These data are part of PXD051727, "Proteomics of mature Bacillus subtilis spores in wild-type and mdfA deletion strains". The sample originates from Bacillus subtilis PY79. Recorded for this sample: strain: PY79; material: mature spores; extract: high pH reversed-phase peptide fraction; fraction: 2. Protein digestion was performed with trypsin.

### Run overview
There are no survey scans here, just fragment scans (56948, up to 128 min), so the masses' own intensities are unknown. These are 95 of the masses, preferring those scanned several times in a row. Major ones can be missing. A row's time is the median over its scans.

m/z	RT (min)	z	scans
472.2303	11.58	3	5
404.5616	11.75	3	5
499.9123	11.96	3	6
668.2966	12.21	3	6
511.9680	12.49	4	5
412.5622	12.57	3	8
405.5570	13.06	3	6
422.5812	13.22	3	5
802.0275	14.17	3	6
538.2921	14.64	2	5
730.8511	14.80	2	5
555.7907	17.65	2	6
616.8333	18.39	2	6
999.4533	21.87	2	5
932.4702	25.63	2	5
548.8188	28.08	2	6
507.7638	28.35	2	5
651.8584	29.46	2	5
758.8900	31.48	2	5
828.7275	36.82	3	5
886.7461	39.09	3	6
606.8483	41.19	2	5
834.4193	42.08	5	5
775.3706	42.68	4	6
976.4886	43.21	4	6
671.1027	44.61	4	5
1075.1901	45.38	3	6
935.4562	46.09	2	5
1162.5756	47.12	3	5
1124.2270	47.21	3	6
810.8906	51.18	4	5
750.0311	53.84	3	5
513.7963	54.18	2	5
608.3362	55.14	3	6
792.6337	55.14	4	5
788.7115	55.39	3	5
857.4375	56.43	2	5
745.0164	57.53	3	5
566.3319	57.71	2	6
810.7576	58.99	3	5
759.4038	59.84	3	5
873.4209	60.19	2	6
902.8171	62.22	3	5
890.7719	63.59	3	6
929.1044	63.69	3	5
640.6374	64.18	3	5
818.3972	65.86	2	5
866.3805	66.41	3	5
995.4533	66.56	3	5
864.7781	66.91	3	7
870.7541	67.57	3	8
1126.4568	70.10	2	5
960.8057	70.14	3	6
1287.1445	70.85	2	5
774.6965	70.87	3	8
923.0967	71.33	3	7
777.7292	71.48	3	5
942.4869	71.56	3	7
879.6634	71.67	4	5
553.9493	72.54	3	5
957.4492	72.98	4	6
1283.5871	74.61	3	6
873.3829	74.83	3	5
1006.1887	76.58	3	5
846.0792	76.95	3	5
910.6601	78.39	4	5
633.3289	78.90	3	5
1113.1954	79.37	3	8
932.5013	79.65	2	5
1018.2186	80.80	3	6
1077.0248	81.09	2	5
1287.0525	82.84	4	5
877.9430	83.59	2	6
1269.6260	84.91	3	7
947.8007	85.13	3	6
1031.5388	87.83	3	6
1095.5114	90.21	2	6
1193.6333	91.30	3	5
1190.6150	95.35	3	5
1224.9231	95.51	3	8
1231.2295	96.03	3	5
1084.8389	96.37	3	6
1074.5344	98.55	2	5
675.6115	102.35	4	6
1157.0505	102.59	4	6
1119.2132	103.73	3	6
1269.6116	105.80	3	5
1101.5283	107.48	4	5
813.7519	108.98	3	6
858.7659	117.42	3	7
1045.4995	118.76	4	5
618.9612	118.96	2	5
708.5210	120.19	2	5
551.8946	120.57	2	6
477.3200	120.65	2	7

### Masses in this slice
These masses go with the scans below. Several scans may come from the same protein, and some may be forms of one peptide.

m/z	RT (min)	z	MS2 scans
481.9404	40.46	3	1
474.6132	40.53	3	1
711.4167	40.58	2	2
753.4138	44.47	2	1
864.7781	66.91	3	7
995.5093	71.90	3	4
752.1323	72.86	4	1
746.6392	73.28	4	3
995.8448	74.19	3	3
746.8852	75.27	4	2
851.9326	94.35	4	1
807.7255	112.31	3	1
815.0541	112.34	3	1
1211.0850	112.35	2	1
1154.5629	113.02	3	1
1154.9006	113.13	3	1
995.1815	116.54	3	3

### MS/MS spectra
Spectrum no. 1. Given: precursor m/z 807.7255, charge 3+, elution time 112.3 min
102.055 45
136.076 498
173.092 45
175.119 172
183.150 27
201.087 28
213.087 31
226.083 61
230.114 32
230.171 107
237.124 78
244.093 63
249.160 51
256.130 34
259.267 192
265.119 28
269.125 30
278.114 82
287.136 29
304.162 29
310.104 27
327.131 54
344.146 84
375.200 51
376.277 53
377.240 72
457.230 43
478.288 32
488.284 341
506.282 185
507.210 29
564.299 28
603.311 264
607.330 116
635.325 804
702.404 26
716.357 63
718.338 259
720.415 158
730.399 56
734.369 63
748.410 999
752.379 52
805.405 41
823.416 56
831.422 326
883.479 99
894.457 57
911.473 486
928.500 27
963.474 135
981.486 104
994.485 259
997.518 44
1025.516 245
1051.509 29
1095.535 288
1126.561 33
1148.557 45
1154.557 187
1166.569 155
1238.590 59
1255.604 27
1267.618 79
Putative peptide: (+229.16)-FEELYNETATYIDDLAER
Chance of being right: 0.99
Source protein: General stress protein 20U (dps, P80879)
Assigned peaks:
- 102.055: E immonium
- 136.076: Y immonium
- 173.092: int(TA)
- 175.119: y_1
- 201.087: int(AE)
- 226.083: int(NE-H2O)
- 230.171: intact tag
- 237.124: int(TY-CO)
- 244.093: int(NE)
- 265.119: int(TY)
- 278.114: int(YN)
- 287.136: y_2-NH3
- 304.162: y_2
- 344.146: int(IDD)
- 375.200: y_3
- 377.240: b_1
- 457.230: int(IDDL)
- 478.288: a_2
- 488.284: y_4
- 506.282: b_2
- 507.210: int(YIDD)
- 603.311: y_5
- 607.330: a_3
- 635.325: b_3
- 718.338: y_6
- 720.415: a_4
- 730.399: b_4-H2O
- 748.410: b_4
- 831.422: y_7
- 883.479: a_5
- 911.473: b_5
- 994.485: y_8
- 997.518: a_6
- 1025.516: b_6
- 1095.535: y_9
- 1126.561: a_7
- 1148.557: y_10-H2O
- 1154.557: b_7
- 1166.569: y_10
- 1238.590: b_8-NH3
- 1255.604: b_8
- 1267.618: y_11

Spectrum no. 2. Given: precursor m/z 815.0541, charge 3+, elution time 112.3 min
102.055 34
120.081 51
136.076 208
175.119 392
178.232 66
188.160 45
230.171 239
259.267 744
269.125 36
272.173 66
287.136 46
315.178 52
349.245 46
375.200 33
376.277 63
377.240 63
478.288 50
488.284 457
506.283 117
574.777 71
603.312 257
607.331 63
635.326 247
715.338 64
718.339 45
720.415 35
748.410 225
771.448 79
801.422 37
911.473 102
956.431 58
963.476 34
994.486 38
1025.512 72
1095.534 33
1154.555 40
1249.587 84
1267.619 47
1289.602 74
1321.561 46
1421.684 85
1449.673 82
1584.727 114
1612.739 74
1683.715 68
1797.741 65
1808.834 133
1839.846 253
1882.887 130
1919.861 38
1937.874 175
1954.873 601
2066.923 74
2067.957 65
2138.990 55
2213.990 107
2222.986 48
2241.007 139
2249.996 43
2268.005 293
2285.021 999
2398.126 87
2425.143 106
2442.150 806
Relative to scan 1, the neutral mass is about 21.99 Da heavier. Recurring here: scan 1's y_1, y_3, y_4, y_5, y_6, y_8, y_9 and y_11.
Putative peptide: (+229.16)-FEELYNETATYIDDLAER with a sodium ion in place of a proton (+21.982 Da) (unlocalised)
Chance of being right: 0.90
Source protein: General stress protein 20U (dps, P80879)
Assigned peaks:
- 102.055: E immonium
- 120.081: F immonium
- 136.076: Y immonium
- 175.119: y_1
- 230.171: intact tag
- 287.136: y_2-NH3
- 349.245: a_1
- 375.200: y_3
- 377.240: b_1
- 478.288: a_2
- 488.284: y_4
- 506.283: b_2
- 603.312: y_5
- 607.331: a_3
- 635.326: b_3
- 718.339: y_6
- 720.415: a_4
- 748.410: b_4
- 911.473: b_5
- 994.486: y_8
- 1025.512: b_6
- 1095.534: y_9
- 1267.619: y_11
- 1421.684: a_10
- 1449.673: b_10
- 1612.739: b_11
- 1808.834: y_15
- 1919.861: y_16-H2O
- 1937.874: y_16
- 2066.923: y_17

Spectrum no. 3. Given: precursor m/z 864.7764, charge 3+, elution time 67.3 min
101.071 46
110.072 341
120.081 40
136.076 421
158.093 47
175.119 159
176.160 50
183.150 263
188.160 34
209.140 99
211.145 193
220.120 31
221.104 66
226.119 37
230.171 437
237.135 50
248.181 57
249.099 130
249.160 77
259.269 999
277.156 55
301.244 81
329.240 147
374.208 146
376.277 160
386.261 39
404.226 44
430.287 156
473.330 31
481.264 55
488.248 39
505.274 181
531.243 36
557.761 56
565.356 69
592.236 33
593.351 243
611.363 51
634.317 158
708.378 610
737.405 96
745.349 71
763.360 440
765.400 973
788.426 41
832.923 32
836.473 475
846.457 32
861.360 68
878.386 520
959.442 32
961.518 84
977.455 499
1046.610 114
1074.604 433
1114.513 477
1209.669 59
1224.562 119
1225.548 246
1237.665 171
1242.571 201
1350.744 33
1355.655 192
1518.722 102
Putative peptide: (+229.16)-VTYN(+0.98)GVPIYIQHVN(+0.98)EETGTAR
Chance of being right: 0.99
Source protein: Small, acid-soluble spore protein H (sspH, O31552)
Assigned peaks:
- 101.071: Q immonium
- 110.072: H immonium
- 136.076: Y immonium
- 158.093: y_1-NH3
- 175.119: y_1
- 183.150: int(PI-CO)
- 209.140: int(HV-CO)
- 211.145: int(PI)
- 230.171: intact tag
- 237.135: int(HV)
- 249.160: int(IY-CO)
- 277.156: int(IY)
- 301.244: a_1
- 329.240: b_1
- 374.208: int(PIY)
- 404.226: y_4
- 430.287: b_2
- 488.248: y_5-NH3
- 505.274: y_5
- 557.761: y_10++
- 565.356: a_3
- 593.351: b_3
- 634.317: y_6
- 708.378: b_4
- 737.405: a_5
- 745.349: y_7-H2O
- 763.360: y_7
- 765.400: b_5
- 846.457: b_6-H2O
- 861.360: y_8-NH3
- 878.386: y_8
- 959.442: y_9-H2O
- 961.518: b_7
- 977.455: y_9
- 1046.610: a_8
- 1074.604: b_8
- 1114.513: y_10
- 1209.669: a_9
- 1224.562: y_11-H2O
- 1225.548: y_11-NH3
- 1237.665: b_9
- 1242.571: y_11
- 1350.744: b_10
- 1355.655: y_12
- 1518.722: y_13

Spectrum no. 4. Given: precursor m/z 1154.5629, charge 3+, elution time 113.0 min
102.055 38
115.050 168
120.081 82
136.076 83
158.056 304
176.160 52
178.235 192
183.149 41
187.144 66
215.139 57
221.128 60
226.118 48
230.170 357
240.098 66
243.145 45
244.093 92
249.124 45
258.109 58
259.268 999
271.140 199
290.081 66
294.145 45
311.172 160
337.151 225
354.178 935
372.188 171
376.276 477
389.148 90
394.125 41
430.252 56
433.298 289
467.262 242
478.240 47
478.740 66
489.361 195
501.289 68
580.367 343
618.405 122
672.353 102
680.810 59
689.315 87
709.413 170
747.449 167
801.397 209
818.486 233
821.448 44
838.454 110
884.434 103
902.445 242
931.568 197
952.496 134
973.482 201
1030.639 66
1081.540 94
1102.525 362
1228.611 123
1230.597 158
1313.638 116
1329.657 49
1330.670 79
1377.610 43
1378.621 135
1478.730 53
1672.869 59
Putative peptide: (+229.16)-EAAGNETAEQM(+15.99)VQSVYDDFTVIAEELK(+229.16)
Chance of being right: 0.90
Source protein: General stress protein 20U (dps, P80879)
Assigned peaks:
- 102.055: E immonium
- 120.081: F immonium
- 136.076: Y immonium
- 230.170: intact tag
- 376.276: y_1
- 394.125: int(YDD)
- 430.252: b_2
- 489.361: y_2
- 501.289: b_3
- 618.405: y_3
- 672.353: b_5
- 747.449: y_4
- 801.397: b_6
- 818.486: y_5
- 884.434: b_7-H2O
- 902.445: b_7
- 931.568: y_6
- 973.482: b_8
- 1030.639: y_7
- 1102.525: b_9
- 1377.610: b_11

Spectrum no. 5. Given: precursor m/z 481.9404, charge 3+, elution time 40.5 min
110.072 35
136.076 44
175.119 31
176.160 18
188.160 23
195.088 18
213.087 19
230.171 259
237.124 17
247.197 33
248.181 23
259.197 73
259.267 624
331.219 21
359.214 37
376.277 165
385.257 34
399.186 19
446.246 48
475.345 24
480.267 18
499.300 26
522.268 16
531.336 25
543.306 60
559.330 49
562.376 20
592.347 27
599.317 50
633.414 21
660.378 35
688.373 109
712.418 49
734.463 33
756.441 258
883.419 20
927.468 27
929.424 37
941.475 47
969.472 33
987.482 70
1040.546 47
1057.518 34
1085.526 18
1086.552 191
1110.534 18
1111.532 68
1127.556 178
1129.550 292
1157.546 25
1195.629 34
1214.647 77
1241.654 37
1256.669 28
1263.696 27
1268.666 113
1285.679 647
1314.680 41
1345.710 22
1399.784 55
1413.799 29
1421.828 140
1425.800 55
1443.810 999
Putative peptide: (+229.16)-ESLETASVK(+229.16) with a sodium ion in place of a proton (+21.982 Da); the site is not settled
Chance of being right: 0.40
Source protein: General stress protein 20U (dps, P80879), if the peptide is right
Assigned peaks:
- 230.171: intact tag
- 331.219: a_1
- 359.214: b_1
- 376.277: y_1
- 446.246: b_2
- 475.345: y_2
- 531.336: a_3
- 543.306: y_8++
- 559.330: b_3
- 562.376: y_3
- 633.414: y_4
- 734.463: y_5
- 941.475: a_7
- 969.472: b_7
- 1443.810: precursor

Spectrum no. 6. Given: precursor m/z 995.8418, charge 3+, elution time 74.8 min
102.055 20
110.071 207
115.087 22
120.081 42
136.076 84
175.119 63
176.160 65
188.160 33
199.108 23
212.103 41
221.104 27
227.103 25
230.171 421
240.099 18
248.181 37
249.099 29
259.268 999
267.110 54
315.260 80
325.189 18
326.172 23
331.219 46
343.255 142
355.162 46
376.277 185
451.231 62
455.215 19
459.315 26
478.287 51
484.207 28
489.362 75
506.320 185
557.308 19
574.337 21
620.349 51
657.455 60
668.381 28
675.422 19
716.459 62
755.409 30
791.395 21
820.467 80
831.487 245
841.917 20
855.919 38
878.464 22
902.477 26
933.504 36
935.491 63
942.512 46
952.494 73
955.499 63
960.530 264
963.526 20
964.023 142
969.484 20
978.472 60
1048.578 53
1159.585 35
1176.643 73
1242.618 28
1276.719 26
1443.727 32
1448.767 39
Putative peptide: (+229.16)-IYPLDEPQEEHEVQLN(+0.98)SLK(+229.16)ED as its M+1 isotope
Chance of being right: 0.70
Runners-up: (+229.16)-IYPLDEPQ(+0.98)EEHEVQLN(+0.98)SLK(+229.16)ED [0.10]
The 1 Da shift has two readings: isotope or deamidation.
Source protein: Small, acid-soluble spore protein H (sspH, O31552)
Assigned peaks for the leading candidate:
- 102.055: E immonium
- 110.071: H immonium
- 136.076: Y immonium
- 230.171: intact tag
- 315.260: a_1
- 326.172: int(PLD)
- 343.255: b_1
- 355.162: int(EPQ)
- 455.215: int(PLDE)
- 484.207: int(EPQE)
- 506.320: b_2
- 620.349: y_3
- 716.459: b_4
- 820.467: y_5
- 831.487: b_5
- 935.491: y_6
- 942.512: b_6-H2O
- 960.530: b_6
- 1048.578: y_7
- 1176.643: y_8
- 1443.727: b_10

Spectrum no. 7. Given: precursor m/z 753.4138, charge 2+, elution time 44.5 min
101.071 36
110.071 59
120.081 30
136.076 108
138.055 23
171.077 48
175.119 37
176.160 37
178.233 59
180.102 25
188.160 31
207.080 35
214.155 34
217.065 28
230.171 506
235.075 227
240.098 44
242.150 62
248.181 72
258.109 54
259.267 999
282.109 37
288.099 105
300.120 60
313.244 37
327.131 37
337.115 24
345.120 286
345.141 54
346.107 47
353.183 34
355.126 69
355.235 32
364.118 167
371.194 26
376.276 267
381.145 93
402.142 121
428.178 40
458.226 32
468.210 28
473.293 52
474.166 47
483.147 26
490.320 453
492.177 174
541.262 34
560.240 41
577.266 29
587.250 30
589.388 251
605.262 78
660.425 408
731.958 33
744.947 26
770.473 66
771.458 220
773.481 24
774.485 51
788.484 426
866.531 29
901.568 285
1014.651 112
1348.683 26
Putative peptide: M(+15.99)SEQLIQAVNK(+229.16)
Chance of being right: 0.99
Source protein: General stress protein 20U (dps, P80879)
Assigned peaks:
- 101.071: Q immonium
- 171.077: b_2-CH4SO
- 207.080: a_2
- 214.155: int(QL-CO)
- 217.065: b_2-H2O
- 230.171: intact tag
- 235.075: b_2
- 240.098: int(EQ-H2O)
- 242.150: int(QL)
- 258.109: int(EQ)
- 300.120: b_3-CH4SO
- 327.131: int(SEQ-H2O)
- 345.141: int(SEQ)
- 346.107: b_3-H2O
- 353.183: int(EQL-H2O)
- 355.235: int(QLI)
- 364.118: b_3
- 371.194: int(EQL)
- 376.276: y_1
- 428.178: b_4-CH4SO
- 458.226: int(SEQL)
- 473.293: y_2-NH3
- 474.166: b_4-H2O
- 490.320: y_2
- 492.177: b_4
- 541.262: b_5-CH4SO
- 577.266: a_5
- 587.250: b_5-H2O
- 589.388: y_3
- 605.262: b_5
- 660.425: y_4
- 771.458: y_5-NH3
- 788.484: y_5
- 901.568: y_6
- 1014.651: y_7

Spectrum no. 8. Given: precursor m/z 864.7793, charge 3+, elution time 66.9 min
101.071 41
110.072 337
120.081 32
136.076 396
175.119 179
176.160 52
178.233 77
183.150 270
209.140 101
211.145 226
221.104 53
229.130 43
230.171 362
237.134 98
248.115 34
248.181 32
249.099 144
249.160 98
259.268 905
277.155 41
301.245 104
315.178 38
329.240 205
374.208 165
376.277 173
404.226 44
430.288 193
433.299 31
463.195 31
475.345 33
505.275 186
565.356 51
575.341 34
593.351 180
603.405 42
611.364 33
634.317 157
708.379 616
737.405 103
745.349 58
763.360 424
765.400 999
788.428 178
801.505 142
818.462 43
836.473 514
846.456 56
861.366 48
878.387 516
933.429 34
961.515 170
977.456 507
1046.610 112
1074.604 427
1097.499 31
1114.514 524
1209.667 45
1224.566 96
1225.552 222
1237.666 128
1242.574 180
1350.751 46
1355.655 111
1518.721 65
The same precursor as scan 3 and at about the same time. The peaks in common include scan 3's y_6, y_7, y_8, y_9, y_10, y_11, y_12 and y_13.
Putative peptide: (+229.16)-VTYN(+0.98)GVPIYIQHVN(+0.98)EETGTAR
Chance of being right: 0.99
Source protein: Small, acid-soluble spore protein H (sspH, O31552)
Assigned peaks:
- 101.071: Q immonium
- 110.072: H immonium
- 136.076: Y immonium
- 175.119: y_1
- 183.150: int(PI-CO)
- 209.140: int(HV-CO)
- 211.145: int(PI)
- 229.130: y_2-NH3
- 230.171: intact tag
- 237.134: int(HV)
- 249.160: int(IY-CO)
- 277.155: int(IY)
- 301.245: a_1
- 329.240: b_1
- 374.208: int(PIY)
- 404.226: y_4
- 430.288: b_2
- 505.275: y_5
- 565.356: a_3
- 575.341: b_3-H2O
- 593.351: b_3
- 634.317: y_6
- 708.379: b_4
- 737.405: a_5
- 745.349: y_7-H2O
- 763.360: y_7
- 765.400: b_5
- 846.456: b_6-H2O
- 861.366: y_8-NH3
- 878.387: y_8
- 961.515: b_7
- 977.456: y_9
- 1046.610: a_8
- 1074.604: b_8
- 1114.514: y_10
- 1209.667: a_9
- 1224.566: y_11-H2O
- 1225.552: y_11-NH3
- 1237.666: b_9
- 1242.574: y_11
- 1350.751: b_10
- 1355.655: y_12
- 1518.721: y_13

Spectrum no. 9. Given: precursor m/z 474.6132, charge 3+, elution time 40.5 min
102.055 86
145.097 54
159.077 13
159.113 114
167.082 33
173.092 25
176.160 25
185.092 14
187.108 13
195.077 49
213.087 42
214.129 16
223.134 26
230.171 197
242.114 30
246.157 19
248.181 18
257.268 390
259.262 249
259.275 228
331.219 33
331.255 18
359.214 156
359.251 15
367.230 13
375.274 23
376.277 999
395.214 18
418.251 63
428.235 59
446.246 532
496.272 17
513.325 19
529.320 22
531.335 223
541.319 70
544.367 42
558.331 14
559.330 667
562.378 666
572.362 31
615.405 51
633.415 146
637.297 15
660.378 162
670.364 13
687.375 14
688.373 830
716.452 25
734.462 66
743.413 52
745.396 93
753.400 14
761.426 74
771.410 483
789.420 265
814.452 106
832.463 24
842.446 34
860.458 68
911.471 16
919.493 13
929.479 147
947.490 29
Putative peptide: (+229.16)-ESLETASVK(+229.16)
Chance of being right: 0.99
Source protein: General stress protein 20U (dps, P80879)
Assigned peaks:
- 102.055: E immonium
- 145.097: int(TA-CO)
- 159.077: int(AS)
- 159.113: int(SV-CO)
- 173.092: int(TA)
- 187.108: int(SV)
- 230.171: intact tag
- 331.219: a_1
- 359.214: b_1
- 359.251: y_1-NH3
- 376.277: y_1
- 418.251: a_2
- 428.235: b_2-H2O
- 446.246: b_2
- 531.335: a_3
- 541.319: b_3-H2O
- 544.367: y_3-H2O
- 559.330: b_3
- 562.378: y_3
- 615.405: y_4-H2O
- 633.415: y_4
- 660.378: a_4
- 670.364: b_4-H2O
- 688.373: b_4
- 716.452: y_5-H2O
- 734.462: y_5
- 761.426: a_5
- 771.410: b_5-H2O
- 789.420: b_5
- 832.463: a_6
- 842.446: b_6-H2O
- 860.458: b_6
- 919.493: a_7
- 929.479: b_7-H2O
- 947.490: b_7

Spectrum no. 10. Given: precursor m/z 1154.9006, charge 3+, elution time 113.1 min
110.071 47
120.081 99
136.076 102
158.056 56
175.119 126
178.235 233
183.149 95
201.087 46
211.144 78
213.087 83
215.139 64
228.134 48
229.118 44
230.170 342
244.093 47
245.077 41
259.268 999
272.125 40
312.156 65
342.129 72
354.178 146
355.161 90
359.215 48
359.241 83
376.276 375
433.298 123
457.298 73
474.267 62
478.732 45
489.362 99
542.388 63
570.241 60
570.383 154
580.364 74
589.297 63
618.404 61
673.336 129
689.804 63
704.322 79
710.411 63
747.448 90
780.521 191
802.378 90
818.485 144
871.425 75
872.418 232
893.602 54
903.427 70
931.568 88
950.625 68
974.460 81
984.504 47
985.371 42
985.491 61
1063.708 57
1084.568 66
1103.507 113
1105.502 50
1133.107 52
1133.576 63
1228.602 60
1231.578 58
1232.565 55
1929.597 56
Against scan 4, the neutral mass is about 1.01 Da heavier. Recurring here: scan 4's y_1, y_2, y_3, y_4, y_5 and y_6.
Putative peptide: (+229.16)-EAAGN(+0.98)ETAEQM(+15.99)VQSVYDDFTVIAEELK(+229.16)
Chance of being right: 0.95
Source protein: General stress protein 20U (dps, P80879)
Assigned peaks:
- 120.081: F immonium
- 136.076: Y immonium
- 230.170: intact tag
- 244.093: int(AGN(+0.98))
- 359.215: b_1
- 376.276: y_1
- 489.362: y_2
- 618.404: y_3
- 673.336: b_5
- 747.448: y_4
- 802.378: b_6
- 818.485: y_5
- 903.427: b_7
- 931.568: y_6
- 974.460: b_8
- 1103.507: b_9
- 1133.576: precursor-CH4SO+++
- 1231.578: b_10

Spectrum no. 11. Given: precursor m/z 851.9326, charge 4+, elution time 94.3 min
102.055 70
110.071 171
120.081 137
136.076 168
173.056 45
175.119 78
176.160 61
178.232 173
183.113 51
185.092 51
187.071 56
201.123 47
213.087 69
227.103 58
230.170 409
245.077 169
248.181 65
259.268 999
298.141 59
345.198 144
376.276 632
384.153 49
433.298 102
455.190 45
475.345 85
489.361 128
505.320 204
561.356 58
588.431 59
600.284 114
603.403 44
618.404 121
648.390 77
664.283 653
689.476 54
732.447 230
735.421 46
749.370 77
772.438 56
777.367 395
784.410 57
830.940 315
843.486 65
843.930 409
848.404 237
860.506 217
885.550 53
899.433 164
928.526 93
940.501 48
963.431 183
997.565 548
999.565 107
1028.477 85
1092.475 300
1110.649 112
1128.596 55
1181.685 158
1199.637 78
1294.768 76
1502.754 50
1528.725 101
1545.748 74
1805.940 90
Putative peptide: (+229.16)-N(+0.98)GM(+15.99)DLADEVGDETTGDMLLAIHQNIEK(+229.16)
Chance of being right: 0.90
Source protein: General stress protein 20U (dps, P80879)
Assigned peaks:
- 102.055: E immonium
- 110.071: H immonium
- 173.056: int(GD)
- 187.071: int(AD)
- 230.170: intact tag
- 245.077: int(DE)
- 345.198: b_1
- 376.276: y_1
- 505.320: y_2
- 600.284: b_4-CH4SO
- 618.404: y_3
- 664.283: b_4
- 732.447: y_4
- 749.370: a_5
- 777.367: b_5
- 784.410: b_6-CH4SO
- 843.486: y_5-NH3
- 848.404: b_6
- 860.506: y_5
- 899.433: b_7-CH4SO
- 963.431: b_7
- 997.565: y_6
- 1028.477: b_8-CH4SO
- 1092.475: b_8
- 1110.649: y_7
- 1181.685: y_8
- 1294.768: y_9

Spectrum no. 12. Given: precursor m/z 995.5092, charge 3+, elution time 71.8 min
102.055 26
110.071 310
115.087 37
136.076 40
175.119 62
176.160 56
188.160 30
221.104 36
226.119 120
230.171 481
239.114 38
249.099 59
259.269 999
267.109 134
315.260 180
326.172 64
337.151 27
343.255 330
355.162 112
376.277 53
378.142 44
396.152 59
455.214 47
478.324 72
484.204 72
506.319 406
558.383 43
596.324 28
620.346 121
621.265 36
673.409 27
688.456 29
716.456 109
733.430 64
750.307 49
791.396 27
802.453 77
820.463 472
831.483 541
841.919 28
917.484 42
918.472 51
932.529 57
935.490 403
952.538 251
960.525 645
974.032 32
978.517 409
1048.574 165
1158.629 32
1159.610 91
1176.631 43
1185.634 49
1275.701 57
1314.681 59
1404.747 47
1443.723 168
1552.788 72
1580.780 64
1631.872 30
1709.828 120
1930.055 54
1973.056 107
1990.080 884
Putative peptide: (+229.16)-IYPLDEPQEEHEVQLN(+0.98)SLK(+229.16)ED
Chance of being right: 0.99
Source protein: Small, acid-soluble spore protein H (sspH, O31552)
Assigned peaks:
- 102.055: E immonium
- 110.071: H immonium
- 136.076: Y immonium
- 226.119: int(PQ)
- 230.171: intact tag
- 239.114: int(EH-CO)
- 249.099: int(EH-H2O)
- 267.109: int(EH)
- 315.260: a_1
- 326.172: int(PLD)
- 337.151: int(EPQ-H2O)
- 343.255: b_1
- 355.162: int(EPQ)
- 378.142: int(EEH-H2O)
- 396.152: int(EEH)
- 455.214: int(PLDE)
- 478.324: a_2
- 484.204: int(EPQE)
- 506.319: b_2
- 558.383: int(SLK(+229.16))
- 620.346: y_3
- 621.265: int(PQEEH)
- 673.409: int(N(+0.98)SLK(+229.16))
- 688.456: a_4
- 716.456: b_4
- 733.430: y_4
- 750.307: int(PQEEHE)
- 802.453: y_5-H2O
- 820.463: y_5
- 831.483: b_5
- 917.484: y_6-H2O
- 918.472: y_6-NH3
- 932.529: a_6
- 935.490: y_6
- 960.525: b_6
- 1048.574: y_7
- 1158.629: y_8-H2O
- 1159.610: y_8-NH3
- 1176.631: y_8
- 1185.634: b_8
- 1275.701: y_9
- 1314.681: b_9
- 1404.747: y_10
- 1443.723: b_10
- 1552.788: a_11
- 1580.780: b_11
- 1709.828: b_12

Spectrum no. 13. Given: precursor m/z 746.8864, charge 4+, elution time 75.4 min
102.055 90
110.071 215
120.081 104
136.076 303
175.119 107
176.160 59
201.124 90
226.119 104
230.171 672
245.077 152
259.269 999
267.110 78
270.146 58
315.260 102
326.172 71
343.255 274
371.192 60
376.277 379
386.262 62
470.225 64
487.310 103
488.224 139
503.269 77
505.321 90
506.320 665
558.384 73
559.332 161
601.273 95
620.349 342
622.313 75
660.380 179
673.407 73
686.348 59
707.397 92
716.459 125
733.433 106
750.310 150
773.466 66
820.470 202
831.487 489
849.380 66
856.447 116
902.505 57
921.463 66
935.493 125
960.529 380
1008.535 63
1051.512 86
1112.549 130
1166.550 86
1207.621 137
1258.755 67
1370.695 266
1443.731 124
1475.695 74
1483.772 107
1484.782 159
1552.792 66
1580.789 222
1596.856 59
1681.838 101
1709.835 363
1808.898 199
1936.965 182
The same neutral mass as scan 12, at another charge, but 4 min later. Recurring here: scan 12's b_6, b_10, b_11, b_12, y_3, y_4, y_5 and y_6.
Putative peptide: (+229.16)-IYPLDEPQEEHEVQLN(+0.98)SLK(+229.16)ED
Chance of being right: 0.95
Source protein: Small, acid-soluble spore protein H (sspH, O31552)
Assigned peaks:
- 102.055: E immonium
- 110.071: H immonium
- 136.076: Y immonium
- 201.124: int(SL)
- 226.119: int(PQ)
- 230.171: intact tag
- 245.077: y_2-H2O
- 267.110: int(EH)
- 315.260: a_1
- 326.172: int(PLD)
- 343.255: b_1
- 487.310: int(K(+229.16)E)
- 506.320: b_2
- 558.384: int(SLK(+229.16))
- 620.349: y_3
- 716.459: b_4
- 733.433: y_4
- 750.310: int(PQEEHE)
- 820.470: y_5
- 831.487: b_5
- 935.493: y_6
- 960.529: b_6
- 1443.731: b_10
- 1552.792: a_11
- 1580.789: b_11
- 1681.838: a_12
- 1709.835: b_12
- 1808.898: b_13
- 1936.965: b_14

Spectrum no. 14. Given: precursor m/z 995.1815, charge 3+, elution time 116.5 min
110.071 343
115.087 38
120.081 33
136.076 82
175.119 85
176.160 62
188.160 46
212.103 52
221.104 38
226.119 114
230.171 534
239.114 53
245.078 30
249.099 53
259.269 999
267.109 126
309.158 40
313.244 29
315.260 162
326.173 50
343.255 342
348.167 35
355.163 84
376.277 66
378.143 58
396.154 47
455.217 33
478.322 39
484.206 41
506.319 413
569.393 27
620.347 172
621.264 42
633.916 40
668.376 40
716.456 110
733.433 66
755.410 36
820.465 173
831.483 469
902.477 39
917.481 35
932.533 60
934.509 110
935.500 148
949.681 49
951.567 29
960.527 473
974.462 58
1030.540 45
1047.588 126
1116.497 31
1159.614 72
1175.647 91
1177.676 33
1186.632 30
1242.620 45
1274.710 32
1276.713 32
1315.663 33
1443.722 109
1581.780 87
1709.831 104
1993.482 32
Compared with scan 12, this peptide measures about 0.98 Da lighter. Shared peaks include scan 12's b_4, b_5, b_6, b_10, b_12, y_3, y_4 and y_5. Moved by the same mass: that scan's y_6 to 934.509, y_7 to 1047.588, y_8 to 1175.647, y_9 to 1274.710.
Putative peptide: (+229.16)-IYPLDEPQEEHEVQLNSLK(+229.16)ED
Chance of being right: 0.99
Source protein: Small, acid-soluble spore protein H (sspH, O31552)
Assigned peaks:
- 110.071: H immonium
- 136.076: Y immonium
- 226.119: int(PQ)
- 230.171: intact tag
- 239.114: int(EH-CO)
- 245.078: y_2-H2O
- 249.099: int(EH-H2O)
- 267.109: int(EH)
- 315.260: a_1
- 326.173: int(PLD)
- 343.255: b_1
- 355.163: int(EPQ)
- 378.143: int(EEH-H2O)
- 396.154: int(EEH)
- 455.217: int(PLDE)
- 478.322: a_2
- 484.206: int(EPQE)
- 506.319: b_2
- 620.347: y_3
- 621.264: int(PQEEH)
- 716.456: b_4
- 733.433: y_4
- 820.465: y_5
- 831.483: b_5
- 917.481: y_6-NH3
- 932.533: a_6
- 934.509: y_6
- 960.527: b_6
- 1047.588: y_7
- 1175.647: y_8
- 1274.710: y_9
- 1443.722: b_10
- 1709.831: b_12

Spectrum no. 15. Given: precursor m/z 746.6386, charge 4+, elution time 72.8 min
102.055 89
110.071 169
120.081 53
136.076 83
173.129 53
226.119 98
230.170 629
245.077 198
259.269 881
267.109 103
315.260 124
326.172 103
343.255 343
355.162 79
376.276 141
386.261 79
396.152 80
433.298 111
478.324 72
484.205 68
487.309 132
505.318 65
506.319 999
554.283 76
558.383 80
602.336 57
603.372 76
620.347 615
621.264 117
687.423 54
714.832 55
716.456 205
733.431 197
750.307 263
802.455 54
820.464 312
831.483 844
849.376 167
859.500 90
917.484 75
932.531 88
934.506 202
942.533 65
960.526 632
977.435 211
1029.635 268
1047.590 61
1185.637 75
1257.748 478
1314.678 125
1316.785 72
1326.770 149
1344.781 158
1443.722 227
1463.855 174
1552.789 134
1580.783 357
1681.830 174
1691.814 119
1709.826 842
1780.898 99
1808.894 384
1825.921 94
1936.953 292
Same neutral mass as scan 14, at another charge, but 44 min earlier. The peaks in common include that scan's b_6, b_10, b_12, y_3, y_4, y_5, y_6 and y_7.
Putative peptide: (+229.16)-IYPLDEPQEEHEVQLNSLK(+229.16)ED
Chance of being right: 0.99
Source protein: Small, acid-soluble spore protein H (sspH, O31552)
Assigned peaks:
- 102.055: E immonium
- 110.071: H immonium
- 136.076: Y immonium
- 226.119: int(PQ)
- 230.170: intact tag
- 245.077: y_2-H2O
- 267.109: int(EH)
- 315.260: a_1
- 326.172: int(PLD)
- 343.255: b_1
- 355.162: int(EPQ)
- 396.152: int(EEH)
- 478.324: a_2
- 484.205: int(EPQE)
- 487.309: int(K(+229.16)E)
- 506.319: b_2
- 558.383: int(SLK(+229.16))
- 602.336: y_3-H2O
- 603.372: b_3
- 620.347: y_3
- 621.264: int(PQEEH)
- 687.423: int(SLK(+229.16)E)
- 716.456: b_4
- 733.431: y_4
- 750.307: int(PQEEHE)
- 802.455: y_5-H2O
- 820.464: y_5
- 831.483: b_5
- 917.484: y_6-NH3
- 932.531: a_6
- 934.506: y_6
- 960.526: b_6
- 1047.590: y_7
- 1185.637: b_8
- 1314.678: b_9
- 1443.722: b_10
- 1552.789: a_11
- 1580.783: b_11
- 1681.830: a_12
- 1691.814: b_12-H2O
- 1709.826: b_12
- 1780.898: y_13-H2O
- 1808.894: b_13
- 1936.953: b_14

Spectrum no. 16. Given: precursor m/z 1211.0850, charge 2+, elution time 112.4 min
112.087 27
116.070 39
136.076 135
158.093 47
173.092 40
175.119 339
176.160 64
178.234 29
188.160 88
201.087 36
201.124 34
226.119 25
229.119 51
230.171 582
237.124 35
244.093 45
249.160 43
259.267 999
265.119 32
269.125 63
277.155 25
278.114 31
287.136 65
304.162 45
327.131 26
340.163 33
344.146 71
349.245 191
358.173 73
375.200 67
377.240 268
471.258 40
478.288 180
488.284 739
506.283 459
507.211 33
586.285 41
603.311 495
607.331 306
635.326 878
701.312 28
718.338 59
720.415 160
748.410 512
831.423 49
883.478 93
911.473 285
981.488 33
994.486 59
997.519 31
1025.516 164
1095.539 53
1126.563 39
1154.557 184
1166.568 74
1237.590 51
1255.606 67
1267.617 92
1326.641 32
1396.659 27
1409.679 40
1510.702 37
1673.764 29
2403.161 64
Same neutral mass as scan 1, in a different charge state and at about the same time. Shared peaks include that scan's y_4, y_5, y_6, y_7, y_8, y_9, y_10 and y_11.
Putative peptide: (+229.16)-FEELYNETATYIDDLAER
Chance of being right: 0.99
Source protein: General stress protein 20U (dps, P80879)
Assigned peaks:
- 112.087: R-NH3 immonium
- 136.076: Y immonium
- 158.093: y_1-NH3
- 173.092: int(TA)
- 175.119: y_1
- 201.087: int(AE)
- 201.124: int(ID-CO)
- 229.119: int(ID)
- 230.171: intact tag
- 237.124: int(TY-CO)
- 244.093: int(NE)
- 249.160: int(LY-CO)
- 265.119: int(TY)
- 277.155: int(LY)
- 278.114: int(YN)
- 287.136: y_2-NH3
- 304.162: y_2
- 344.146: int(IDD)
- 349.245: a_1
- 358.173: y_3-NH3
- 375.200: y_3
- 377.240: b_1
- 471.258: y_4-NH3
- 478.288: a_2
- 488.284: y_4
- 506.283: b_2
- 507.211: int(YIDD)
- 586.285: y_5-NH3
- 603.311: y_5
- 607.331: a_3
- 635.326: b_3
- 701.312: y_6-NH3
- 718.338: y_6
- 720.415: a_4
- 748.410: b_4
- 831.423: y_7
- 883.478: a_5
- 911.473: b_5
- 994.486: y_8
- 997.519: a_6
- 1025.516: b_6
- 1095.539: y_9
- 1126.563: a_7
- 1154.557: b_7
- 1166.568: y_10
- 1237.590: b_8-H2O
- 1255.606: b_8
- 1267.617: y_11
- 1326.641: b_9
- 1396.659: y_12
- 1409.679: b_10-H2O
- 1510.702: y_13
- 1673.764: y_14

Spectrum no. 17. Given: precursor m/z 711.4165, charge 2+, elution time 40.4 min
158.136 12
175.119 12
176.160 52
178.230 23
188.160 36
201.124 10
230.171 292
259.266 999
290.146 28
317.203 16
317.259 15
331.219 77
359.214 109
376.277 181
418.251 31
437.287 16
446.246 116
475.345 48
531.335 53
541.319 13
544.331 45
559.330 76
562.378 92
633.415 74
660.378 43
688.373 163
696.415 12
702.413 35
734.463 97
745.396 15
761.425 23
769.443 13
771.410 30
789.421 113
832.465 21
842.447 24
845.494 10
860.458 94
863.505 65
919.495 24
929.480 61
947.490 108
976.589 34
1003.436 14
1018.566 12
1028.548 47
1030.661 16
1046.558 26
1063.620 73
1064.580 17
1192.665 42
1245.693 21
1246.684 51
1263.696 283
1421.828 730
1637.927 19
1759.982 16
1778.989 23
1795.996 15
The same neutral mass as scan 9, at another charge and at about the same time. Recurring here: that scan's b_4, b_5, b_6, b_7, y_1, y_3, y_4 and y_5.
Putative peptide: (+229.16)-ESLETASVK(+229.16)
Chance of being right: 0.99
Source protein: General stress protein 20U (dps, P80879)
Assigned peaks:
- 230.171: intact tag
- 331.219: a_1
- 359.214: b_1
- 376.277: y_1
- 418.251: a_2
- 446.246: b_2
- 475.345: y_2
- 531.335: a_3
- 541.319: b_3-H2O
- 559.330: b_3
- 562.378: y_3
- 633.415: y_4
- 660.378: a_4
- 688.373: b_4
- 702.413: precursor-H2O++
- 734.463: y_5
- 761.425: a_5
- 771.410: b_5-H2O
- 789.421: b_5
- 832.465: a_6
- 842.447: b_6-H2O
- 845.494: y_6-H2O
- 860.458: b_6
- 863.505: y_6
- 919.495: a_7
- 929.480: b_7-H2O
- 947.490: b_7
- 976.589: y_7
- 1018.566: a_8
- 1028.548: b_8-H2O
- 1046.558: b_8
- 1063.620: y_8
- 1421.828: precursor

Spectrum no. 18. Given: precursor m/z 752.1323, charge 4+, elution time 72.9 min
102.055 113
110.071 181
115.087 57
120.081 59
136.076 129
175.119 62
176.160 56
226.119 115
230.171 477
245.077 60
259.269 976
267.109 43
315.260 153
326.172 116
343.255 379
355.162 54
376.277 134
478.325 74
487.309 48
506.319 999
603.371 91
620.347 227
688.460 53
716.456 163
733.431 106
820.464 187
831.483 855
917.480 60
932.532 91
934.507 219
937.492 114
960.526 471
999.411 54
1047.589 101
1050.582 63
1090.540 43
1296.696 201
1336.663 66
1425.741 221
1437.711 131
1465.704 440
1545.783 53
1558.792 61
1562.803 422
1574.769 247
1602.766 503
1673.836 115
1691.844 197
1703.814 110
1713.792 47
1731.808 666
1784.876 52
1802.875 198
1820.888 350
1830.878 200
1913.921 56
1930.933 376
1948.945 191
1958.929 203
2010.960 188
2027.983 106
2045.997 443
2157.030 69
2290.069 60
Compared with scan 15, this peptide measures about 21.97 Da heavier. The peaks in common include scan 15's b_4, b_5, b_6, y_3, y_4, y_5, y_6 and y_7. Moved by the same mass: scan 15's b_12 to 1731.808, b_13 to 1830.878, b_14 to 1958.929.
Putative peptide: (+229.16)-IYPLDEPQEEHEVQLNSLK(+229.16)ED with a sodium ion in place of a proton (+21.982 Da) (unlocalised)
Chance of being right: 0.90
Source protein: Small, acid-soluble spore protein H (sspH, O31552)
Assigned peaks:
- 102.055: E immonium
- 110.071: H immonium
- 136.076: Y immonium
- 226.119: int(PQ)
- 230.171: intact tag
- 245.077: y_2-H2O
- 267.109: int(EH)
- 315.260: a_1
- 326.172: int(PLD)
- 343.255: b_1
- 355.162: int(EPQ)
- 478.325: a_2
- 487.309: int(K(+229.16)E)
- 506.319: b_2
- 603.371: b_3
- 620.347: y_3
- 688.460: a_4
- 716.456: b_4
- 733.431: y_4
- 820.464: y_5
- 831.483: b_5
- 917.480: y_6-NH3
- 932.532: a_6
- 934.507: y_6
- 960.526: b_6
- 1047.589: y_7
- 1425.741: y_10
- 1545.783: y_11-NH3
- 1562.803: y_11
- 1673.836: y_12-H2O
- 1691.844: y_12
- 1703.814: a_12
- 1713.792: b_12-H2O
- 1731.808: b_12
- 1802.875: y_13-H2O
- 1820.888: y_13
- 1830.878: b_13
- 1930.933: y_14-H2O
- 1948.945: y_14
- 1958.929: b_14
- 2027.983: y_15-H2O
- 2045.997: y_15
- 2157.030: y_16-H2O
- 2290.069: y_17

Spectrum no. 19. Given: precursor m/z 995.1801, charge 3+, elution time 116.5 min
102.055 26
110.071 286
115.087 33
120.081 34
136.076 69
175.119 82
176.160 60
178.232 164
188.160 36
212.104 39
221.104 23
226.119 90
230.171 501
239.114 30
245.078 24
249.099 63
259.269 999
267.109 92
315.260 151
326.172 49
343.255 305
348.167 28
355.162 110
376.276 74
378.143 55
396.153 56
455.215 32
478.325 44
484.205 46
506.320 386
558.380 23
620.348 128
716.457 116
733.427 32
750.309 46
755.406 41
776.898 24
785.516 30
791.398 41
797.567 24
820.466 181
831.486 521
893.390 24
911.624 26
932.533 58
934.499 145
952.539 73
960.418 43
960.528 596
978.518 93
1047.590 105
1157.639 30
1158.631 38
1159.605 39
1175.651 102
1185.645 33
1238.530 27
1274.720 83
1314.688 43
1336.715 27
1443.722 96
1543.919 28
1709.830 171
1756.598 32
The same precursor as scan 14 and at about the same time. Shared peaks include scan 14's b_12, y_3, y_4, y_5, y_6, y_7, y_8 and y_9.
Putative peptide: (+229.16)-IYPLDEPQEEHEVQLNSLK(+229.16)ED
Chance of being right: 0.99
Source protein: Small, acid-soluble spore protein H (sspH, O31552)
Assigned peaks:
- 102.055: E immonium
- 110.071: H immonium
- 136.076: Y immonium
- 226.119: int(PQ)
- 230.171: intact tag
- 239.114: int(EH-CO)
- 245.078: y_2-H2O
- 249.099: int(EH-H2O)
- 267.109: int(EH)
- 315.260: a_1
- 326.172: int(PLD)
- 343.255: b_1
- 355.162: int(EPQ)
- 378.143: int(EEH-H2O)
- 396.153: int(EEH)
- 455.215: int(PLDE)
- 478.325: a_2
- 484.205: int(EPQE)
- 506.320: b_2
- 558.380: int(SLK(+229.16))
- 620.348: y_3
- 716.457: b_4
- 733.427: y_4
- 750.309: int(PQEEHE)
- 820.466: y_5
- 831.486: b_5
- 932.533: a_6
- 934.499: y_6
- 960.528: b_6
- 1047.590: y_7
- 1157.639: y_8-H2O
- 1158.631: y_8-NH3
- 1175.651: y_8
- 1185.645: b_8
- 1274.720: y_9
- 1314.688: b_9
- 1443.722: b_10
- 1709.830: b_12

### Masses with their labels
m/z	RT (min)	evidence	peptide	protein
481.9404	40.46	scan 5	(+229.16)-ESLETASVK(+229.16) plus a sodium ion in place of a proton (+21.982 Da), site not determined (only a guess)	dps, if the peptide is right
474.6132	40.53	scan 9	(+229.16)-ESLETASVK(+229.16)	dps
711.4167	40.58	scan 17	(+229.16)-ESLETASVK(+229.16)	dps
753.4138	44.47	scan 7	M(+15.99)SEQLIQAVNK(+229.16)	dps
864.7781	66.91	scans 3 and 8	(+229.16)-VTYN(+0.98)GVPIYIQHVN(+0.98)EETGTAR	sspH
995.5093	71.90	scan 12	(+229.16)-IYPLDEPQEEHEVQLN(+0.98)SLK(+229.16)ED	sspH
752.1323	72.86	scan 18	(+229.16)-IYPLDEPQEEHEVQLNSLK(+229.16)ED, carrying a sodium ion in place of a proton (+21.982 Da) at an undetermined site	sspH
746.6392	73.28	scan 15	(+229.16)-IYPLDEPQEEHEVQLNSLK(+229.16)ED	sspH
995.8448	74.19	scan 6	(+229.16)-IYPLDEPQEEHEVQLN(+0.98)SLK(+229.16)ED as its M+1 isotope (uncertain)	sspH
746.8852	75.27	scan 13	(+229.16)-IYPLDEPQEEHEVQLN(+0.98)SLK(+229.16)ED	sspH
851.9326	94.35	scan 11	(+229.16)-N(+0.98)GM(+15.99)DLADEVGDETTGDMLLAIHQNIEK(+229.16)	dps
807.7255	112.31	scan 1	(+229.16)-FEELYNETATYIDDLAER	dps
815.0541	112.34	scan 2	(+229.16)-FEELYNETATYIDDLAER with a sodium ion in place of a proton (+21.982 Da); the site is not settled	dps
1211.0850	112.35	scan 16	(+229.16)-FEELYNETATYIDDLAER	dps
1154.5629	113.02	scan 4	(+229.16)-EAAGNETAEQM(+15.99)VQSVYDDFTVIAEELK(+229.16)	dps
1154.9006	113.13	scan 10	(+229.16)-EAAGN(+0.98)ETAEQM(+15.99)VQSVYDDFTVIAEELK(+229.16)	dps
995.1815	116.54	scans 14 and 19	(+229.16)-IYPLDEPQEEHEVQLNSLK(+229.16)ED	sspH

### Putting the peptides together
- Scans 1, 2, 4, 7, 9, 10, 11, 16 and 17: 5 peptides of General stress protein 20U (dps, P80879). These scans cover residues 1-11, 42-59 and 73-135 of its 145 residues. Scan 5 may belong here too.
- Scans 3, 6, 8, 12, 13, 14, 15, 18 and 19: 2 peptides of Small, acid-soluble spore protein H (sspH, O31552). These scans cover residues 18-59 of its 59 residues.